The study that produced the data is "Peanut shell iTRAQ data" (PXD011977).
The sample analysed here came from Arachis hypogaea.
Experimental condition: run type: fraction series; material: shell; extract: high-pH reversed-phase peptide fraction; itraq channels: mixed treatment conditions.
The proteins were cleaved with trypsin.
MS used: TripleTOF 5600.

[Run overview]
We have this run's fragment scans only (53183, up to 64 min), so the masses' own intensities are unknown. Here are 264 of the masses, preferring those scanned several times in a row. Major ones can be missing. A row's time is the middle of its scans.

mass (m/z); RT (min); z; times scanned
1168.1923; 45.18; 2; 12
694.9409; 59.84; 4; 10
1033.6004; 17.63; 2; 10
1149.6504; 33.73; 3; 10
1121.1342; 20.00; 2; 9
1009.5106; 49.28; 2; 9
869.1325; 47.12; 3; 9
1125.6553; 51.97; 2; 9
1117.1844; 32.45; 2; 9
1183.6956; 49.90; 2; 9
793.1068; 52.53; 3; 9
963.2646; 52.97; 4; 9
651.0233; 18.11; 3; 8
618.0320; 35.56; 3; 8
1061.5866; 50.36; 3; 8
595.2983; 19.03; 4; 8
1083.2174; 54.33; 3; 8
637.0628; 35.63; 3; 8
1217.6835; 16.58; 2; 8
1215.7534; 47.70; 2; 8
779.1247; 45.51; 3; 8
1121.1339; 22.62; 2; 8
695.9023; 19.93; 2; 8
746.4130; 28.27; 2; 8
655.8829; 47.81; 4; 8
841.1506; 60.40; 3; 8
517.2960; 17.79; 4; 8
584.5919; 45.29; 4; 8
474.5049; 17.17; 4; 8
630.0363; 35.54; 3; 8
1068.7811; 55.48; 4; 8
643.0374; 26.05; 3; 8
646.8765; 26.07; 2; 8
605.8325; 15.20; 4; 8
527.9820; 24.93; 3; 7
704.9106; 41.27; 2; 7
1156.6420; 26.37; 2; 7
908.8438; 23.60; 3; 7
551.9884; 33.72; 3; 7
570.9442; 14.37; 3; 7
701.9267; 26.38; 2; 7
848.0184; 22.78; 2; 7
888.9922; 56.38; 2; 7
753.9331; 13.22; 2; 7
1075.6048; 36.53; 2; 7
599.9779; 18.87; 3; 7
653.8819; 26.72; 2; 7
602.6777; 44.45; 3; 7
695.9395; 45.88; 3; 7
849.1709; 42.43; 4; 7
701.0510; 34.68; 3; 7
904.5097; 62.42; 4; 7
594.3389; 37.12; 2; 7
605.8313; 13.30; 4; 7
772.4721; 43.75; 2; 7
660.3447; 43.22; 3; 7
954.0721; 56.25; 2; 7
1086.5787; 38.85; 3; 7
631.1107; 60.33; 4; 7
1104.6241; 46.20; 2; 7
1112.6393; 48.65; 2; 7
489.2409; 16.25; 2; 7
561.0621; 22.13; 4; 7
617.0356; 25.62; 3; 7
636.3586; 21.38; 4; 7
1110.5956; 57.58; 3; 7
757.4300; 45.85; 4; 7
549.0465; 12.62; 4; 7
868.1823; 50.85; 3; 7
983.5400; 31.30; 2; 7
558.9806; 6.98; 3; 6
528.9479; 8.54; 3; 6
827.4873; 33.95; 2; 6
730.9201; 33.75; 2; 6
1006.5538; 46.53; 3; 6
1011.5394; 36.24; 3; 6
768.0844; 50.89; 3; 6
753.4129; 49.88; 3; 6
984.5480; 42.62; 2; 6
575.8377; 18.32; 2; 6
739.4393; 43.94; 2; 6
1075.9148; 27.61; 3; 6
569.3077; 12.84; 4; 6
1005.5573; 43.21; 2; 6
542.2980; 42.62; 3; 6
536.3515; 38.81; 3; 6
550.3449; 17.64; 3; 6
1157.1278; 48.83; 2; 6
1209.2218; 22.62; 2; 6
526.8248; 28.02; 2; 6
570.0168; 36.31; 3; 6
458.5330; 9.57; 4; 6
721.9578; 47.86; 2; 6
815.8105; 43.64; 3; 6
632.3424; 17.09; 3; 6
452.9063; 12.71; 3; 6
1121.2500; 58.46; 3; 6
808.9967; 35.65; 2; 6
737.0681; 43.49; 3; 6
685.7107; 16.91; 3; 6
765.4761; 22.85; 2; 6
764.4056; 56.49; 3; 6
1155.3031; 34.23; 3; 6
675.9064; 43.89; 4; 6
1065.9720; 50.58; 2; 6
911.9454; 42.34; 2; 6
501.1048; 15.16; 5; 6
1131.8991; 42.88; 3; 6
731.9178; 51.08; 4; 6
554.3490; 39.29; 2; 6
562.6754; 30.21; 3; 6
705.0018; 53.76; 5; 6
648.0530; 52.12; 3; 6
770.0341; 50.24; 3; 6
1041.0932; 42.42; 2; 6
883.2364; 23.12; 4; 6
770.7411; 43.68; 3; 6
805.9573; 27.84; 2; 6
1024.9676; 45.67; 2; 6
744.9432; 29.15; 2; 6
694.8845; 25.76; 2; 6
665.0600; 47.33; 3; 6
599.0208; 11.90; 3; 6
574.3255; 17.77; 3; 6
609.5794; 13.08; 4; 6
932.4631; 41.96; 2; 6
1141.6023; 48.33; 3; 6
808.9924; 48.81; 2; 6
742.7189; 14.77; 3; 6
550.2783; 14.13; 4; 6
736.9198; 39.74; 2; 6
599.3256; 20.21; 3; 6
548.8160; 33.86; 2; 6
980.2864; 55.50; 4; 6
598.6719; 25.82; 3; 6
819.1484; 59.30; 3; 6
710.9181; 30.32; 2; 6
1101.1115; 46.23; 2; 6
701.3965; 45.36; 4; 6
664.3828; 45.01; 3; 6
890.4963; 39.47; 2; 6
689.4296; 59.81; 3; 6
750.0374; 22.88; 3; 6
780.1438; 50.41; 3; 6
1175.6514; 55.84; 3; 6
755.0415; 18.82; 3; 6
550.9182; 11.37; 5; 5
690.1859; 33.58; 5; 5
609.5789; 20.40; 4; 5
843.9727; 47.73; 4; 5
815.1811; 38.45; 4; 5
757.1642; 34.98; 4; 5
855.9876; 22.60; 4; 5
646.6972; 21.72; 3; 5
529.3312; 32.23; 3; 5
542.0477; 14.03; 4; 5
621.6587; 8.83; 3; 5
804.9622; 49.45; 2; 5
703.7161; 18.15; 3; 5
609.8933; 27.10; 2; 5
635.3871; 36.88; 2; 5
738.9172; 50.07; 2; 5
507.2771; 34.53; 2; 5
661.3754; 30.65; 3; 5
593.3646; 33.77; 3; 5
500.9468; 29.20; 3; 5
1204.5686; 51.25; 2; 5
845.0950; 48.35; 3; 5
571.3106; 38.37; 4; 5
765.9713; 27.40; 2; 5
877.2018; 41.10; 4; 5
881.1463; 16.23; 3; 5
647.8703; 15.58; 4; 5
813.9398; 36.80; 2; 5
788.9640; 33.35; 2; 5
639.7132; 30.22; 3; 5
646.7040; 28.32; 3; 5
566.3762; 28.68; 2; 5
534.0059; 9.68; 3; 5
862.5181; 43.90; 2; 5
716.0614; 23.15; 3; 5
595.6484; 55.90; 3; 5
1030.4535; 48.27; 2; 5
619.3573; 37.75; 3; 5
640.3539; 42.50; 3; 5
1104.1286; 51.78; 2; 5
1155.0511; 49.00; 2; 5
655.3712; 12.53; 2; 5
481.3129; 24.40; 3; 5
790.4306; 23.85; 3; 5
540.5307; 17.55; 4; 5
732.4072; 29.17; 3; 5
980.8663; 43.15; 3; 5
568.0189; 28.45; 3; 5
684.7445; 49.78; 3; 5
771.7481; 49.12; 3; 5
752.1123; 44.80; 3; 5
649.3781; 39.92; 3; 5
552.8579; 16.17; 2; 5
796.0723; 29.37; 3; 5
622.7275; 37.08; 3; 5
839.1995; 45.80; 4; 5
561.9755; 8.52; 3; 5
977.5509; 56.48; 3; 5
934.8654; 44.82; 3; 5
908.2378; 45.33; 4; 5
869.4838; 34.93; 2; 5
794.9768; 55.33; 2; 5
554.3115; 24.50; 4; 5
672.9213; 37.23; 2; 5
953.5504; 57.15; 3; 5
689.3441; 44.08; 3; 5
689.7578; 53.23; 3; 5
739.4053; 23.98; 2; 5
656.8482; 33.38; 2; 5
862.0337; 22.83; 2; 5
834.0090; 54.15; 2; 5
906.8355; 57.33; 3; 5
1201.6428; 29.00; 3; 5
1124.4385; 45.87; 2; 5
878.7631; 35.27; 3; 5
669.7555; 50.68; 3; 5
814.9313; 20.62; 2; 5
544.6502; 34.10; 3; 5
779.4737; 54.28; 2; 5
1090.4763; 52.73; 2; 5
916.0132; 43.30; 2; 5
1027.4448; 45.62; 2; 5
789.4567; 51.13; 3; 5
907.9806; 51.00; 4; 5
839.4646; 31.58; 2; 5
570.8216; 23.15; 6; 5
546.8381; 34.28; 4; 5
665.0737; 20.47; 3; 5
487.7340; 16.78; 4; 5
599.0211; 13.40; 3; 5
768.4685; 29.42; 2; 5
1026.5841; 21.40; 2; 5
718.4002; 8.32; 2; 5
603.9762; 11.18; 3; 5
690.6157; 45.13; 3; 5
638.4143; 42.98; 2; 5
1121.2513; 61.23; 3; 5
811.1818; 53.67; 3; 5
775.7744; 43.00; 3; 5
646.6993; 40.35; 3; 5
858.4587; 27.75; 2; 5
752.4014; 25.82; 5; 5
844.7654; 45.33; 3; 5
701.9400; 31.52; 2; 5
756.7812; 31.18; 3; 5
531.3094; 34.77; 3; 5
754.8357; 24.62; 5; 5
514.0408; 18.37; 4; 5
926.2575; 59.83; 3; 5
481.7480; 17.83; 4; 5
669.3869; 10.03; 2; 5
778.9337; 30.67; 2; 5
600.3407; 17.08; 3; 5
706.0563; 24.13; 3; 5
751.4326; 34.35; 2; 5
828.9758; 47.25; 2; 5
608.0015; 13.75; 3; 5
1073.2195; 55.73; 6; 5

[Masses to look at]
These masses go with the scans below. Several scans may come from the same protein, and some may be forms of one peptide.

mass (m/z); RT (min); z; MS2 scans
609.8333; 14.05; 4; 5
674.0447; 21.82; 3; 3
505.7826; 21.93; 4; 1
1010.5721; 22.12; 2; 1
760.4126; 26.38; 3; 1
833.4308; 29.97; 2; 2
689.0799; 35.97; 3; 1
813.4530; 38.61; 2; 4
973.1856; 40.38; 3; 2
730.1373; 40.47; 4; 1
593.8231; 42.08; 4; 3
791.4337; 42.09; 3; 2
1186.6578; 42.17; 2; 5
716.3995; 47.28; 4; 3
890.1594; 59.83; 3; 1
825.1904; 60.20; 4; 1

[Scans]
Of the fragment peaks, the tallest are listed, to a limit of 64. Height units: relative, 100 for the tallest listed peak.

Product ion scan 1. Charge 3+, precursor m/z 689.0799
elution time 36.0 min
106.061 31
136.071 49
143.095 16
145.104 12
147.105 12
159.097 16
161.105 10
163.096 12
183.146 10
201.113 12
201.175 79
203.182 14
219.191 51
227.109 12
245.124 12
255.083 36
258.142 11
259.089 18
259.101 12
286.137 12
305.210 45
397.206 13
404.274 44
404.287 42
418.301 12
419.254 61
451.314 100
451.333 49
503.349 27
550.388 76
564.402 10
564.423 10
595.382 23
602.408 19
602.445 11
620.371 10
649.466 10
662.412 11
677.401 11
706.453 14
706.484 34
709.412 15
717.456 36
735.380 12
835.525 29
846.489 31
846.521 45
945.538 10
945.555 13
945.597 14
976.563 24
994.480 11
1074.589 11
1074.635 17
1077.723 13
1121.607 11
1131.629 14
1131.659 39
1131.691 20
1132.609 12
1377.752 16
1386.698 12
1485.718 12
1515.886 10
What each peak is: 451.314 y1 +K(+304.21); 550.388 y2 +V; 649.466 y3 +V; 706.484 y4 +G; 835.525 y5 +E; 404.287 b1 +(+304.21)-V; 503.349 b2 +V; 602.408 b3 +V; 717.456 b4 +D; 846.489 b5 +E; 945.555 b6 +V; 1074.589 b7 +E; 1131.629 b8 +G
First choice: (+304.21)-VVVDEVEGVEGVVK(+304.21)
ID confidence: confident
From: Glycosyltransferase (Ahy_A10g047490, A0A445B2T2)

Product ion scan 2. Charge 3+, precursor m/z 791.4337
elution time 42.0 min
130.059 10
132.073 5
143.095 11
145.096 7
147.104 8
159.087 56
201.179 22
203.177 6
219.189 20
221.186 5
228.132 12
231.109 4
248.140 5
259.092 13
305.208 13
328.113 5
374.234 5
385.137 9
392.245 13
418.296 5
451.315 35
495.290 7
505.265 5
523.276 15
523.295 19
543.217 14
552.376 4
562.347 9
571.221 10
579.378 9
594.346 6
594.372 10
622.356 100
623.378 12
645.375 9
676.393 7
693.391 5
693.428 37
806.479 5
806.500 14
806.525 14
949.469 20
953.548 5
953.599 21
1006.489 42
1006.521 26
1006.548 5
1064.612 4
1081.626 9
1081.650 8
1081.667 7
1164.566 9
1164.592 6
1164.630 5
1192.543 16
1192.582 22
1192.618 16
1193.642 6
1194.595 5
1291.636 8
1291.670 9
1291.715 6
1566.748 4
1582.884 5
What each peak is: 451.315 y1 +K(+304.21); 579.378 y2 +Q; 693.428 y3 +N; 806.500 y4 +L; 1081.626 y6 +QF; 392.245 b1 +(+304.21)-S; 523.276 b2 +M; 622.356 b3 +V; 949.469 b6 +PDD; 1006.489 b7 +G; 1192.543 b8 +W; 1291.636 b9 +V; 1566.748 b11 +QF; 562.347 y2-NH3; 676.393 y3-NH3; 1064.612 y6-NH3; 505.265 b2-H2O; 495.290 a2; 1164.566 a8; 228.132 int VQ; 328.113 int PDD; 385.137 int PDDG
First choice: (+304.21)-SMVPDDGWVQFLNQK(+304.21)
ID confidence: confident
From: Sucrose-phosphatase (Ahy_A02g005746, A0A445E7P4)

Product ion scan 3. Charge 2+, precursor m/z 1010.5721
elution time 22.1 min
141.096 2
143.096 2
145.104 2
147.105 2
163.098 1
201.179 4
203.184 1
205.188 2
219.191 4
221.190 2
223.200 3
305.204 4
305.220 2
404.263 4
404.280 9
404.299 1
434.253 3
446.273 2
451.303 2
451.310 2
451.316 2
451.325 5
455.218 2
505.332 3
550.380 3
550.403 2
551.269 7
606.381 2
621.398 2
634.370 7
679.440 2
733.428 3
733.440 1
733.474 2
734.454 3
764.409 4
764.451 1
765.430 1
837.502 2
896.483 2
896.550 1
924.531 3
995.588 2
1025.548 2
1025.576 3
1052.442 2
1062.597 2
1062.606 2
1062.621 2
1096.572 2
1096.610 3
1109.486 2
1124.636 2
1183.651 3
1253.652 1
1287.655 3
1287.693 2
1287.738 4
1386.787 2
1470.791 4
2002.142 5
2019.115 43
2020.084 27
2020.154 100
What each peak is: 451.316 y1 +K(+304.21); 550.380 y2 +V; 679.440 y3 +E; 837.502 y5 +SA; 924.531 y6 +S; 1287.655 y9 +YEA; 404.280 b1 +(+304.21)-V; 505.332 b2 +T; 634.370 b3 +E; 733.440 b4 +V; 1025.548 b6 +YE; 1096.572 b7 +A; 606.381 a3
First choice: (+304.21)-VTEVYEASSAEVK(+304.21)
ID confidence: probable
From: Plasma membrane-associated cation-binding protein (Ahy_B04g070361, A0A444ZGE9)

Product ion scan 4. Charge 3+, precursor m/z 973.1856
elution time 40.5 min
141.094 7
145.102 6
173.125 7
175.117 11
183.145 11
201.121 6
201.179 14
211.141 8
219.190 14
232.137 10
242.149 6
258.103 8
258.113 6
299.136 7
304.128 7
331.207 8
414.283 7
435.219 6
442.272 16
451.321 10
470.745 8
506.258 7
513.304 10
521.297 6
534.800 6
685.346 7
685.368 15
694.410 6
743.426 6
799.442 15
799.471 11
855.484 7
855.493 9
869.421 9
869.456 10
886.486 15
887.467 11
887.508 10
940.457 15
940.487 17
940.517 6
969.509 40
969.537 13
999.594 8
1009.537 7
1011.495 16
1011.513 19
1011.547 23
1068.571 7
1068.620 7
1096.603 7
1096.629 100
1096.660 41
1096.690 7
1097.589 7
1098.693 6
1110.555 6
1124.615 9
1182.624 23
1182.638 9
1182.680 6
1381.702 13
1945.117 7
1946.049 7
What each peak is: 451.321 y1 +K(+304.21); 694.410 y3 +NE; 1009.537 y6 +GEE; 1110.555 y7 +T; 521.297 b2 +(+304.21)-SE; 869.421 b6; 940.457 b7 +A; 1011.513 b8 +A; 1124.615 b9 +L; 1381.702 b11 +QE; 1096.603 a9
First choice: (+304.21)-SEGSGFAALQEVVVETGEENEK(+304.21)
ID confidence: probable
From: RanBD1 domain-containing protein (Ahy_A07g037366, A0A445CIJ3)

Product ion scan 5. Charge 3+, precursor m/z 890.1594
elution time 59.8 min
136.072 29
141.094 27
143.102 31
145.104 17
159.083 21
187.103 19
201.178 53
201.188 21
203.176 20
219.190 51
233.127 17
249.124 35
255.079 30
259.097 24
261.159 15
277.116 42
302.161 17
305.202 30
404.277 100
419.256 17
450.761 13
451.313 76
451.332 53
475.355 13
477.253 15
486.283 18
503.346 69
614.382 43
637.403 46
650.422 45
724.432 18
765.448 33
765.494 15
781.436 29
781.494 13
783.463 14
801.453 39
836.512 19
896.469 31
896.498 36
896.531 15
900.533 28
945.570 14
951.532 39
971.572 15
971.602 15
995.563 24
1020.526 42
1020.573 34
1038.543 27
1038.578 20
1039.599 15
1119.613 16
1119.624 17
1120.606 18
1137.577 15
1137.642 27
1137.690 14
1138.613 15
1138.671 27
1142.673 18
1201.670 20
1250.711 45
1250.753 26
What each peak is: 451.313 y1 +K(+304.21); 637.403 y2 +W; 724.432 y3 +S; 781.436 y4 +G; 896.469 y5 +D; 995.563 y6 +V; 404.277 b1 +(+304.21)-V; 503.346 b2 +V; 650.422 b3 +F; 765.448 b4 +N(+0.98); 1038.543 b7 +ADS; 1250.711 b9 +VL; 1020.526 b7-H2O; 1119.613 b8-H2O; 475.355 a2
First choice: (+304.21)-VVFN(+0.98)ADSVLFEFVDGSWK(+304.21)
ID confidence: confident
From: RanBD1 domain-containing protein (Ahy_A07g037366, A0A445CIJ3)

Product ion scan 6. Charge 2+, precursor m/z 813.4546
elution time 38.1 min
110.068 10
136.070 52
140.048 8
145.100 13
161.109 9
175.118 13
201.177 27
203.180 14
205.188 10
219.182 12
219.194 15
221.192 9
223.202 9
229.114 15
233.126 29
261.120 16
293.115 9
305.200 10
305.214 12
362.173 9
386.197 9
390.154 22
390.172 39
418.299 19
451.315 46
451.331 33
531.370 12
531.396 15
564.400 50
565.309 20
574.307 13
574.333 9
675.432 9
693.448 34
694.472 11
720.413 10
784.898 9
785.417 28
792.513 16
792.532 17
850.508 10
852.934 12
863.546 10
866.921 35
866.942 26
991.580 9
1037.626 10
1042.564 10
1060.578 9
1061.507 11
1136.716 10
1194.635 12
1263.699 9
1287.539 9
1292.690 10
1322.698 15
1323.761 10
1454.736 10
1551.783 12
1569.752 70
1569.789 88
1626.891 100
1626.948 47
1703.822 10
What each peak is: none made
First choice: none found

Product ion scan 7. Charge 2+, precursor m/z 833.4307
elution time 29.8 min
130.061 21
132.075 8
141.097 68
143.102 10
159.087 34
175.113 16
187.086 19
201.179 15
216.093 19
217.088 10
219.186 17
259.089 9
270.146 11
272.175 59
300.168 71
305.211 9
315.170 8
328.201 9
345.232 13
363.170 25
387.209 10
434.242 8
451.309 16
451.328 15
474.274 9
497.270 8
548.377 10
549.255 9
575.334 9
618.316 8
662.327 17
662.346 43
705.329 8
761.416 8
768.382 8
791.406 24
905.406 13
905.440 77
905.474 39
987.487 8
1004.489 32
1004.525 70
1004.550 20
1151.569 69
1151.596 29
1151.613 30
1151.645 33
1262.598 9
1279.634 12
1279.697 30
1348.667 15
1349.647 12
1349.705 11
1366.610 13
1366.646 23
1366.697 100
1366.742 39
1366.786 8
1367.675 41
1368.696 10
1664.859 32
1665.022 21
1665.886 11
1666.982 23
What each peak is: 474.274 y4; 662.346 y6 +ST; 905.440 y8 +NE; 1151.569 y10 +FV; 1279.634 y11 +Q; 1366.646 y12 +S; 300.168 b2 +IW; 387.209 b3 +S; 662.327 b5 +QF; 1004.489 b8 +VNE; 328.201 y3-NH3; 987.487 y9-NH3; 1262.598 y11-NH3; 1348.667 y12-H2O; 1349.647 y12-NH3; 272.175 a2; 363.170 int SQF
First choice: IWSQFVNESTEGLR
ID confidence: confident
From: Aminopeptidase (Ahy_A08g038721, A0A445BU74)

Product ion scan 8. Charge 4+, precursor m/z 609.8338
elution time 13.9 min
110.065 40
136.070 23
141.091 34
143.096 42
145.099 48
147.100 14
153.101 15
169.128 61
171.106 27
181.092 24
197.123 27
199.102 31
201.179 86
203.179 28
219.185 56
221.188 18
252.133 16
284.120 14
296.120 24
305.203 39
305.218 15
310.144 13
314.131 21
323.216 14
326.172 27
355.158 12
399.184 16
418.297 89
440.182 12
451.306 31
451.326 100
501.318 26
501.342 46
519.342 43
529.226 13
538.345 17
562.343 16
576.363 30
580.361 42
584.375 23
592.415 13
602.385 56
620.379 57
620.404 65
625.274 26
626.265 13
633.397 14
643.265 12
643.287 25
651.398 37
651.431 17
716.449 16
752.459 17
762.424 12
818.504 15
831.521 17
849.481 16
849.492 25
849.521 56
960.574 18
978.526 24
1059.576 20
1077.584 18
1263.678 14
What each peak is: 451.326 y1 +K(+304.21); 580.361 y2 +E; 651.398 y3 +A; 752.459 y4 +T; 849.492 y5 +P; 978.526 y6 +E; 418.297 b1 +(+304.21)-L; 519.342 b2 +T; 620.404 b3 +T; 818.504 b5 +PT; 1077.584 b8 +DSG; 562.343 y2-H2O; 633.397 y3-H2O; 501.342 b2-H2O; 602.385 b3-H2O; 1059.576 b8-H2O; 326.172 int PVE; 529.226 int PTDSGA
First choice: (+304.21)-LTTPTDSGANPVEPTAEK(+304.21)
ID confidence: confident
From: RanBD1 domain-containing protein (Ahy_A07g037366, A0A445CIJ3)

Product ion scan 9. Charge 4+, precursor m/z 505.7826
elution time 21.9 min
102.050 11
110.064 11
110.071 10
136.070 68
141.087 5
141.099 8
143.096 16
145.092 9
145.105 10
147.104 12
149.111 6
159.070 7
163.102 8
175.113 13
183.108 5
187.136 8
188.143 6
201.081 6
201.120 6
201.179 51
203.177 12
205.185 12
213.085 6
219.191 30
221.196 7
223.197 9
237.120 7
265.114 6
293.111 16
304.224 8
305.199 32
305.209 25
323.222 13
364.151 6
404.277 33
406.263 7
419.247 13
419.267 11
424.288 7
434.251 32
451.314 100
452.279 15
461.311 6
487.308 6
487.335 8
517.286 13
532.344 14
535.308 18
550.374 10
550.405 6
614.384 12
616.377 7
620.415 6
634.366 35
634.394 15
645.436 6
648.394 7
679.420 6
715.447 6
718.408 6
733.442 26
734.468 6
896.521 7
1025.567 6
Same neutral mass as scan 3, in a different charge state and at about the same time. The peaks in common include scan 3's b1, b3, b4, y1 and y2.
What each peak is: 451.314 y1 +K(+304.21); 550.374 y2 +V; 679.420 y3 +E; 419.247 y5^2 +SA; 404.277 b1 +(+304.21)-V; 634.366 b3 +TE; 733.442 b4 +V; 487.308 b2-H2O; 305.209 tag ion
First choice: (+304.21)-VTEVYEASSAEVK(+304.21)
ID confidence: confident
From: Plasma membrane-associated cation-binding protein (Ahy_B04g070361, A0A444ZGE9)

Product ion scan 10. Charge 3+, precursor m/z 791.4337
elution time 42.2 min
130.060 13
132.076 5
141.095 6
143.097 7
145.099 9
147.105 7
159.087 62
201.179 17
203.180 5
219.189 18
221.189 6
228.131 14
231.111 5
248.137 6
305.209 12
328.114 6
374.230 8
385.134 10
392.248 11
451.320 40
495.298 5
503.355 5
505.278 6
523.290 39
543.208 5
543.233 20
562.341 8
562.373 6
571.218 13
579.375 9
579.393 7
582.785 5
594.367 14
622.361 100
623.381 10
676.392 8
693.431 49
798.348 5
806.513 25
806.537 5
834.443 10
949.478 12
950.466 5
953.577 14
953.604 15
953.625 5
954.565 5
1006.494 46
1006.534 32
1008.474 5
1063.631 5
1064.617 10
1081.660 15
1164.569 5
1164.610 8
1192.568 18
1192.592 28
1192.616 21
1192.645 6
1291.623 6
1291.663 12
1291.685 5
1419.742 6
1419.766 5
Same precursor as scan 2 and at about the same time. Shared peaks include scan 2's b6, b7, b8, b9, y1, y2, y3 and y4.
What each peak is: 451.320 y1 +K(+304.21); 579.375 y2 +Q; 693.431 y3 +N; 806.513 y4 +L; 953.577 y5 +F; 1081.660 y6 +Q; 392.248 b1 +(+304.21)-S; 523.290 b2 +M; 622.361 b3 +V; 834.443 b5 +PD; 949.478 b6 +D; 1006.494 b7 +G; 1192.568 b8 +W; 1291.623 b9 +V; 676.392 y3-NH3; 1064.617 y6-NH3; 505.278 b2-H2O; 495.298 a2; 594.367 a3; 571.218 int PDDGW
First choice: (+304.21)-SMVPDDGWVQFLNQK(+304.21)
ID confidence: confident
From: Sucrose-phosphatase (Ahy_A02g005746, A0A445E7P4)

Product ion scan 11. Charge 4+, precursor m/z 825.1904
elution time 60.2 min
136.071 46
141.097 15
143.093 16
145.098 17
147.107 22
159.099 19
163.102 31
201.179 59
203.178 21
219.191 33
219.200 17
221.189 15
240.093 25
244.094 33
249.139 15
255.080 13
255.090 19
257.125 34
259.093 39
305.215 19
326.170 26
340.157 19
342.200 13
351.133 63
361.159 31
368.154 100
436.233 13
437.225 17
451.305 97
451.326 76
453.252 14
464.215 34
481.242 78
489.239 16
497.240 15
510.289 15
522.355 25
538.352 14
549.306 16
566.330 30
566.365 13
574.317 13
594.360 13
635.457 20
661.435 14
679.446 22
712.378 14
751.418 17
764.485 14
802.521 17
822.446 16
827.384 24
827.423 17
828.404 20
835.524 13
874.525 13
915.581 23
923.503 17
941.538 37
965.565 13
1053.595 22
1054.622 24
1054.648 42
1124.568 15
What each peak is: 451.326 y1 +K(+304.21); 522.355 y2 +A; 764.485 y4 +EL; 835.524 y5 +A; 1053.595 y7 +SM; 712.378 b3 +(+304.21)-EFM; 827.384 b4 +D; 1124.568 b7 +PSL; 305.215 tag ion
First choice: (+304.21)-EFMDPSLEGVYPLDLAYSMAELAK(+304.21)
ID confidence: probable
From: Protein kinase domain-containing protein (Ahy_B07g088288, A0A444YE67)

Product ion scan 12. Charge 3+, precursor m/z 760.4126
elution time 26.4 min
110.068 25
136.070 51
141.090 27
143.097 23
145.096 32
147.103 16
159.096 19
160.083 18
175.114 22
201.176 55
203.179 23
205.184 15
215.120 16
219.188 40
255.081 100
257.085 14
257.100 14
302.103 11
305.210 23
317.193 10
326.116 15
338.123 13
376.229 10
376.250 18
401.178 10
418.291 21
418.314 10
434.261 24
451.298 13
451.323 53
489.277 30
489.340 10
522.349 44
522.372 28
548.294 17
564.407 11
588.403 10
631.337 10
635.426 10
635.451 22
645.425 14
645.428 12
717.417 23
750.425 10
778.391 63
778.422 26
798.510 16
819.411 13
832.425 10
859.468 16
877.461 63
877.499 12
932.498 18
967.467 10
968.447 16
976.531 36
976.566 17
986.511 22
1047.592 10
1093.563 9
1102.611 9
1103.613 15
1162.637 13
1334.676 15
What each peak is: 451.323 y1 +K(+304.21); 522.349 y2 +A; 635.451 y3 +L; 798.510 y4 +Y; 434.261 b1 +(+304.21)-E; 548.294 b2 +N; 778.391 b4 +TE; 877.461 b5 +V; 976.531 b6 +V; 631.337 b3-H2O; 859.468 b5-H2O
First choice: (+304.21)-ENTEVVADDGFYLAK(+304.21)
ID confidence: confident
From: Rubisco accumulation factor 1 C-terminal domain-containing protein (Ahy_B02g061305, A0A445AKK3)

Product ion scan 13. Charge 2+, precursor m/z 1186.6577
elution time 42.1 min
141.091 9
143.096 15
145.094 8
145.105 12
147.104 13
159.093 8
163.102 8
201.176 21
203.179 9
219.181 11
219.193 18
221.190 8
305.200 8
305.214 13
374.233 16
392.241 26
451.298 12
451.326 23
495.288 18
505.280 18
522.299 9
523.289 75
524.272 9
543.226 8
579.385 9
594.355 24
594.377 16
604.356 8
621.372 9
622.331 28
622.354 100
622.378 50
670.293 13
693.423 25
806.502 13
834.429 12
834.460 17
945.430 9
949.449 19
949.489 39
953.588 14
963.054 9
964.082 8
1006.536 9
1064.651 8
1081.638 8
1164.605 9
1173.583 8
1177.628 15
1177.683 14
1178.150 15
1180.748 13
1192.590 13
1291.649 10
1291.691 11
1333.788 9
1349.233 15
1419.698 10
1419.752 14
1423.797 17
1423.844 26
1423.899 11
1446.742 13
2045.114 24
The same neutral mass as scan 2, at another charge and at about the same time. Shared peaks include that scan's b3, b6, b9, y1, y2, y3, y4 and y6.
What each peak is: 451.326 y1 +K(+304.21); 579.385 y2 +Q; 693.423 y3 +N; 806.502 y4 +L; 953.588 y5 +F; 1081.638 y6 +Q; 1423.797 y9 +GWV; 392.241 b1 +(+304.21)-S; 523.289 b2 +M; 622.354 b3 +V; 834.429 b5 +PD; 949.449 b6 +D; 1192.590 b8 +GW; 1291.649 b9 +V; 1419.698 b10 +Q; 505.280 b2-H2O; 604.356 b3-H2O; 495.288 a2; 594.355 a3; 1177.628 prec-H2O^2; 159.093 W immonium; 305.214 tag ion
First choice: (+304.21)-SMVPDDGWVQFLNQK(+304.21)
ID confidence: confident
From: Sucrose-phosphatase (Ahy_A02g005746, A0A445E7P4)

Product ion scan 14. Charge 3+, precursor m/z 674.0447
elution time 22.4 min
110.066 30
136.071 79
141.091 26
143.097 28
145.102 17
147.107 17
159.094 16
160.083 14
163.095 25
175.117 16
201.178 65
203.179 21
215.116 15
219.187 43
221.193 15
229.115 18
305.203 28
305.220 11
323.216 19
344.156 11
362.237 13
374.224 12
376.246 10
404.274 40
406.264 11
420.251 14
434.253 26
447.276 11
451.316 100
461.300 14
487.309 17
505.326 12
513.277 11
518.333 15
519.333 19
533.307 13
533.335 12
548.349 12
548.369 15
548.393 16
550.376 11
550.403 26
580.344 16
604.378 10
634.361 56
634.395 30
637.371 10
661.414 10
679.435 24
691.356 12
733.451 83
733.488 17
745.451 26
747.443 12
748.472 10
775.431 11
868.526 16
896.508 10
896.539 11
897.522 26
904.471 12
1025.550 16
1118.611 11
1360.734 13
Same neutral mass as scan 9, at another charge and at about the same time. Shared peaks include scan 9's b1, b3, b4, y1, y2 and y3.
What each peak is: 451.316 y1 +K(+304.21); 550.376 y2 +V; 679.435 y3 +E; 404.274 b1 +(+304.21)-V; 505.326 b2 +T; 634.361 b3 +E; 733.451 b4 +V; 896.508 b5 +Y; 1025.550 b6 +E; 661.414 y3-H2O; 487.309 b2-H2O
First choice: (+304.21)-VTEVYEASSAEVK(+304.21)
ID confidence: confident
From: Plasma membrane-associated cation-binding protein (Ahy_B04g070361, A0A444ZGE9)

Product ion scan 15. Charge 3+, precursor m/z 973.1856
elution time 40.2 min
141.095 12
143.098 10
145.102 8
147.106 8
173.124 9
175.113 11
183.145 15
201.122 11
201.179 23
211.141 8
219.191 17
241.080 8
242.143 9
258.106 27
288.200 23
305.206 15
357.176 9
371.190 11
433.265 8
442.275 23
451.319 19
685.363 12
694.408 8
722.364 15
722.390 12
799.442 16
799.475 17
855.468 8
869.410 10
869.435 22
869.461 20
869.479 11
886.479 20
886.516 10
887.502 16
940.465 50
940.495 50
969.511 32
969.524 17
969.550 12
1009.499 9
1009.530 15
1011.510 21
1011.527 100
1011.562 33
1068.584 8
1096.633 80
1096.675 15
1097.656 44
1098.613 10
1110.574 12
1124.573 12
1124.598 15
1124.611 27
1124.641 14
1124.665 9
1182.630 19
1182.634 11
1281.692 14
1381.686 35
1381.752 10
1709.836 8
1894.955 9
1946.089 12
Same precursor as scan 4 and at about the same time. Shared peaks include scan 4's b6, b7, b8, b9, b11, y1, y3 and y7.
What each peak is: 451.319 y1 +K(+304.21); 694.408 y3 +NE; 1009.499 y6 +GEE; 1110.574 y7 +T; 722.364 b5; 869.435 b6 +F; 940.465 b7 +A; 1011.510 b8 +A; 1124.598 b9 +L; 1381.686 b11 +QE
First choice: (+304.21)-SEGSGFAALQEVVVETGEENEK(+304.21)
ID confidence: probable
From: RanBD1 domain-containing protein (Ahy_A07g037366, A0A445CIJ3)
Further peaks fit a co-eluting peptide: (+304.21)-HAGDLGNVNVGDDGTVSFSISDSQIPLSGPNSIVGR, charge 4, m/z 972.26; its peaks: 685.363 b4; 799.442 y8; 855.468 b6; 886.479 y9; 969.511 b7; 1068.584 b8; 1281.692 b10

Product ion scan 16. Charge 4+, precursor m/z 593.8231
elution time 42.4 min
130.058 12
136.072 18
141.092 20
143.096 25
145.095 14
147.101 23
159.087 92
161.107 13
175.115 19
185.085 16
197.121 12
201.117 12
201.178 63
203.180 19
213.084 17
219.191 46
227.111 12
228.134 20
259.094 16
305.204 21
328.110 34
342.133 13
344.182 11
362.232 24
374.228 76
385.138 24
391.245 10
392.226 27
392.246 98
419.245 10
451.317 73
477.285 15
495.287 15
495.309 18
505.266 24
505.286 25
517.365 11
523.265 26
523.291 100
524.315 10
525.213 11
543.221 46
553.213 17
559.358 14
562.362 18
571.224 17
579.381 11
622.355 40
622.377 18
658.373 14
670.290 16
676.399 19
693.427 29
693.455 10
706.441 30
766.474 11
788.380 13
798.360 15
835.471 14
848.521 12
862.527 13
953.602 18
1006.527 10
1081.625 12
The same neutral mass as scan 2, at another charge and at about the same time. Recurring here: that scan's b1, b3, y1, y2, y3 and y6.
What each peak is: 451.317 y1 +K(+304.21); 579.381 y2 +Q; 693.427 y3 +N; 477.285 y5^2 +FL; 1081.625 y6 +Q; 392.246 b1 +(+304.21)-S; 523.291 b2 +M; 622.355 b3 +V; 676.399 y3-NH3; 505.266 b2-H2O; 495.287 a2; 385.138 int PDDG; 670.290 int PDDGWV
First choice: (+304.21)-SMVPDDGWVQFLNQK(+304.21)
ID confidence: confident
From: Sucrose-phosphatase (Ahy_A02g005746, A0A445E7P4)

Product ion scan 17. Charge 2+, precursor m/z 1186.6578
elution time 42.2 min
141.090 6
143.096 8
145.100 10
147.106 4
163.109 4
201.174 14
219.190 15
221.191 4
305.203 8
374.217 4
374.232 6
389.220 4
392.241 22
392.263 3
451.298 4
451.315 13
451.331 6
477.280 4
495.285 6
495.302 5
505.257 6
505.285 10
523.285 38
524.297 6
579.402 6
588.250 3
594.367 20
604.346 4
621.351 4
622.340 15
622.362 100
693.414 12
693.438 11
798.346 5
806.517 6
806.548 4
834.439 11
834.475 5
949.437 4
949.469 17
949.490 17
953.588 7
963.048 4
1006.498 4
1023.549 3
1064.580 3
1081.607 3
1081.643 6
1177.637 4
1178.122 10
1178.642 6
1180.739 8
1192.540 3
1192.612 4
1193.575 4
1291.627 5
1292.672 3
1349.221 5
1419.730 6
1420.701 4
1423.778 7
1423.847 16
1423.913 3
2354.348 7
The same precursor as scan 13 and at about the same time. The peaks in common include that scan's b6, b9, y1, y3, y4, y5, y6 and y9.
What each peak is: 451.315 y1 +K(+304.21); 693.414 y3 +NQ; 806.517 y4 +L; 953.588 y5 +F; 1081.643 y6 +Q; 1423.778 y9 +GWV; 392.241 b1 +(+304.21)-S; 523.285 b2 +M; 622.362 b3 +V; 834.439 b5 +PD; 949.469 b6 +D; 1006.498 b7 +G; 1192.540 b8 +W; 1291.627 b9 +V; 604.346 b3-H2O; 495.285 a2; 594.367 a3; 1177.637 prec-H2O^2; 1178.122 prec-NH3^2; 389.220 int QFL
First choice: (+304.21)-SMVPDDGWVQFLNQK(+304.21)
ID confidence: confident
From: Sucrose-phosphatase (Ahy_A02g005746, A0A445E7P4)

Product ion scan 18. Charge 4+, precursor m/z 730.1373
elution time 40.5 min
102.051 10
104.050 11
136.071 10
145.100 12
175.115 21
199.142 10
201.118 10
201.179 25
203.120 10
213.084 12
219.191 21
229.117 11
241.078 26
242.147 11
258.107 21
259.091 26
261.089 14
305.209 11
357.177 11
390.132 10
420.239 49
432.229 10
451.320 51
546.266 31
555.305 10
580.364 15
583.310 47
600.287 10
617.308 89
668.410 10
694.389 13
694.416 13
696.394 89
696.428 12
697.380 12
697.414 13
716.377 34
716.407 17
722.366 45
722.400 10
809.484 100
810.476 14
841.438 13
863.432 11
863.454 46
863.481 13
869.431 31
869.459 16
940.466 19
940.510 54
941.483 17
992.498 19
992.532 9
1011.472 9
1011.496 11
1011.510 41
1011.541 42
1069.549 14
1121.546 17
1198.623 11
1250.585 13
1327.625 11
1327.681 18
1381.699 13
The same neutral mass as scan 4, at another charge and at about the same time. Recurring here: that scan's b6, b7, b8, b11, y1 and y3.
What each peak is: 451.320 y1 +K(+304.21); 580.364 y2 +E; 694.416 y3 +N; 722.366 b5; 869.431 b6 +F; 940.466 b7 +A; 1011.510 b8 +A; 1381.699 b11 +LQE; 992.498 y6-NH3; 841.438 a6
First choice: (+304.21)-SEGSGFAALQEVVVETGEENEK(+304.21)
ID confidence: probable
From: RanBD1 domain-containing protein (Ahy_A07g037366, A0A445CIJ3)
Further peaks fit a co-eluting peptide: (+304.21)-DYLLMEEEFVANQER, charge 3, m/z 730.70; its peaks: 546.266 y4; 583.310 b2; 617.308 y5; 696.394 b3; 716.377 y6; 940.510 b5

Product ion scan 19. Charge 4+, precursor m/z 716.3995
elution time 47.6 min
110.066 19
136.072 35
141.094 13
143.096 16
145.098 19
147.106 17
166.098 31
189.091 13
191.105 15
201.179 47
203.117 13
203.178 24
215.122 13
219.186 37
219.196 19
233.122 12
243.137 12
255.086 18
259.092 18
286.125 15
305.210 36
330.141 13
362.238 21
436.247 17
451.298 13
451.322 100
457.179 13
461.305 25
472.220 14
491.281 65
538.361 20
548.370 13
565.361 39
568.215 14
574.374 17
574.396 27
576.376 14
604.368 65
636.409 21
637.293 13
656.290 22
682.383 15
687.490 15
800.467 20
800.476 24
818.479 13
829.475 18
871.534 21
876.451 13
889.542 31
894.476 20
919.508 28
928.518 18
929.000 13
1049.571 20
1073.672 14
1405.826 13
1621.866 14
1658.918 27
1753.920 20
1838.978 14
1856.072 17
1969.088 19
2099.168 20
What each peak is: 451.322 y1 +K(+304.21); 565.361 y2 +N; 636.409 y3 +A; 894.476 y5 +EE; 362.238 b1 +(+304.21)-G; 491.281 b2 +E; 604.368 b3 +I; 889.542 b6 +LTA; 1073.672 b8 +LA; 1405.826 b11 +QFG; 928.518 b15^2; 1969.088 b16 +L; 1049.571 b17^2 +E; 800.476 b5-H2O; 871.534 b6-H2O; 1838.978 b15-NH3; 919.508 b15-H2O^2; 576.376 a3
First choice: (+304.21)-GEILTALAQFGHDPTLEEANK(+304.21)
ID confidence: confident
From: Aminopeptidase (Ahy_A08g038721, A0A445BU74)

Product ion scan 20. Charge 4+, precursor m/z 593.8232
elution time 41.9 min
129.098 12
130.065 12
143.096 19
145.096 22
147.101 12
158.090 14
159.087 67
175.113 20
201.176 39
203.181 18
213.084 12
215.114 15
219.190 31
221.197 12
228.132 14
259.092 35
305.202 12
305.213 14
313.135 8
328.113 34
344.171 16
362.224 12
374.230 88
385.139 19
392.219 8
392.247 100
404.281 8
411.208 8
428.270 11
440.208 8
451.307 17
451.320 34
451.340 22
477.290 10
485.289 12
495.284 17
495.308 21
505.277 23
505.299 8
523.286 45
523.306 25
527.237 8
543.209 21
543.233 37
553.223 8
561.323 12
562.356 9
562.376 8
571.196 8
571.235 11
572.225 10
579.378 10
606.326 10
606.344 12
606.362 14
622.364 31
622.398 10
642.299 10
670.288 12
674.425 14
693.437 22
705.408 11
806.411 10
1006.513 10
Same precursor as scan 16 and at about the same time. Recurring here: that scan's b1, b2, b3, y1, y2 and y5^2.
What each peak is: 451.320 y1 +K(+304.21); 579.378 y2 +Q; 477.290 y5^2 +FLN; 392.247 b1 +(+304.21)-S; 523.286 b2 +M; 622.364 b3 +V; 562.356 y2-NH3; 505.277 b2-H2O; 495.284 a2; 328.113 int PDD; 385.139 int PDDG; 670.288 int PDDGWV; 305.213 tag ion
First choice: (+304.21)-SMVPDDGWVQFLNQK(+304.21)
ID confidence: probable
From: Sucrose-phosphatase (Ahy_A02g005746, A0A445E7P4)

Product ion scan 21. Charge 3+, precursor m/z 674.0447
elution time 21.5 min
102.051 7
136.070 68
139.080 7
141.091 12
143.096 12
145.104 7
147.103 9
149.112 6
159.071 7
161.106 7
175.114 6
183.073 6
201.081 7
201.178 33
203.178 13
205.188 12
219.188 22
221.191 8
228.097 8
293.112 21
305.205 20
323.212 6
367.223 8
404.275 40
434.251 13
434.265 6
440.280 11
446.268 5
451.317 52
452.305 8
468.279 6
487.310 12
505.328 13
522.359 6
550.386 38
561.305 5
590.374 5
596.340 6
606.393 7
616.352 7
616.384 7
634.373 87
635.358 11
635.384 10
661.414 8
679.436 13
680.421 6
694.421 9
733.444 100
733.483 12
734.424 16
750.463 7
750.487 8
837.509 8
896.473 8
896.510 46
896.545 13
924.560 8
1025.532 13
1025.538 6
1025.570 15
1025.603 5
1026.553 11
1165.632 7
The same precursor as scan 14. Recurring here: scan 14's b2, b3, b4, b5, b6, y1, y2 and y3.
What each peak is: 451.317 y1 +K(+304.21); 550.386 y2 +V; 679.436 y3 +E; 750.463 y4 +A; 837.509 y5 +S; 404.275 b1 +(+304.21)-V; 505.328 b2 +T; 634.373 b3 +E; 733.444 b4 +V; 896.510 b5 +Y; 1025.538 b6 +E; 661.414 y3-H2O; 367.223 y4-NH3^2; 487.310 b2-H2O; 616.352 b3-H2O; 293.112 int YE
First choice: (+304.21)-VTEVYEASSAEVK(+304.21)
ID confidence: confident
From: Plasma membrane-associated cation-binding protein (Ahy_B04g070361, A0A444ZGE9)

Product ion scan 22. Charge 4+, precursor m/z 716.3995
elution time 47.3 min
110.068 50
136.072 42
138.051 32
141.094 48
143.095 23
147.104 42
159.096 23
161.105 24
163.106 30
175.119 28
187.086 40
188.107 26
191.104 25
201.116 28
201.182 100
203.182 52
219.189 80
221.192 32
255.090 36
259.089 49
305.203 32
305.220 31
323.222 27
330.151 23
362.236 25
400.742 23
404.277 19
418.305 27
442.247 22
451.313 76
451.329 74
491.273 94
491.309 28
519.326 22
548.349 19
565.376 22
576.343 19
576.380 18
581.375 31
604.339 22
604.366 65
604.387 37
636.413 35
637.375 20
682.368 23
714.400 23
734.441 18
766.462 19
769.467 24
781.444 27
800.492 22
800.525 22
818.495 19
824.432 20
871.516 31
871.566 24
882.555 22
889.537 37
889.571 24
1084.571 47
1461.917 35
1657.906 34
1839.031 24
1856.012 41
Same precursor as scan 19 and at about the same time. Recurring here: that scan's b1, b2, b3, b6, y1 and y3.
What each peak is: 451.313 y1 +K(+304.21); 565.376 y2 +N; 636.413 y3 +A; 682.368 y16^3; 362.236 b1 +(+304.21)-G; 491.273 b2 +E; 604.366 b3 +I; 818.495 b5 +LT; 889.537 b6 +A; 1657.906 b13; 1856.012 b15 +PT; 548.349 y2-NH3; 800.492 b5-H2O; 871.516 b6-H2O; 576.380 a3
First choice: (+304.21)-GEILTALAQFGHDPTLEEANK(+304.21)
ID confidence: probable
From: Aminopeptidase (Ahy_A08g038721, A0A445BU74)

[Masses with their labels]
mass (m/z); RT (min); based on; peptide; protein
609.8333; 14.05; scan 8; (+304.21)-LTTPTDSGANPVEPTAEK(+304.21); RanBD1 domain-containing protein (A0A445CIJ3)
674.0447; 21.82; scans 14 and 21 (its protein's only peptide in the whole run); (+304.21)-VTEVYEASSAEVK(+304.21); Plasma membrane-associated cation-binding protein (A0A444ZGE9) (rests on one peptide)
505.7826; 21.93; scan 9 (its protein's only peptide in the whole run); (+304.21)-VTEVYEASSAEVK(+304.21); Plasma membrane-associated cation-binding protein (A0A444ZGE9) (rests on one peptide)
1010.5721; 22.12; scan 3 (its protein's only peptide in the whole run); (+304.21)-VTEVYEASSAEVK(+304.21); Plasma membrane-associated cation-binding protein (A0A444ZGE9) (rests on one peptide)
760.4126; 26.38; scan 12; (+304.21)-ENTEVVADDGFYLAK(+304.21); Rubisco accumulation factor 1 C-terminal domain-containing protein (A0A445AKK3)
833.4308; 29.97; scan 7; IWSQFVNESTEGLR; Aminopeptidase (A0A445BU74)
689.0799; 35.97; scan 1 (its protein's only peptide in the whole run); (+304.21)-VVVDEVEGVEGVVK(+304.21); Glycosyltransferase (A0A445B2T2) (rests on one peptide)
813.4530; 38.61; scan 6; unknown; -
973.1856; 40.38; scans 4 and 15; (+304.21)-SEGSGFAALQEVVVETGEENEK(+304.21); RanBD1 domain-containing protein (A0A445CIJ3)
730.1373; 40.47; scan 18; (+304.21)-SEGSGFAALQEVVVETGEENEK(+304.21); RanBD1 domain-containing protein (A0A445CIJ3)
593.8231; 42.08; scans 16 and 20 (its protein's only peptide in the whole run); (+304.21)-SMVPDDGWVQFLNQK(+304.21); Sucrose-phosphatase (A0A445E7P4) (rests on one peptide)
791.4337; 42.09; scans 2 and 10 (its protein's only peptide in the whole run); (+304.21)-SMVPDDGWVQFLNQK(+304.21); Sucrose-phosphatase (A0A445E7P4) (rests on one peptide)
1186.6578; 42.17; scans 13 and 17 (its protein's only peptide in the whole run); (+304.21)-SMVPDDGWVQFLNQK(+304.21); Sucrose-phosphatase (A0A445E7P4) (rests on one peptide)
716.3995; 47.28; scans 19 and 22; (+304.21)-GEILTALAQFGHDPTLEEANK(+304.21); Aminopeptidase (A0A445BU74)
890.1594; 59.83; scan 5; (+304.21)-VVFN(+0.98)ADSVLFEFVDGSWK(+304.21); RanBD1 domain-containing protein (A0A445CIJ3)
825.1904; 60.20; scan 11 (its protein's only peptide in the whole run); (+304.21)-EFMDPSLEGVYPLDLAYSMAELAK(+304.21); Protein kinase domain-containing protein (A0A444YE67) (rests on one peptide)

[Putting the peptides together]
- Scans 4, 5, 8, 15 and 18: 3 peptides of RanBD1 domain-containing protein (Ahy_A07g037366, A0A445CIJ3). These scans cover residues 75-92 and 294-333 of its 447 residues.
- Scans 7, 19 and 22: 2 peptides of Aminopeptidase (Ahy_A08g038721, A0A445BU74). These scans cover residues 350-363 and 663-683 of its 907 residues.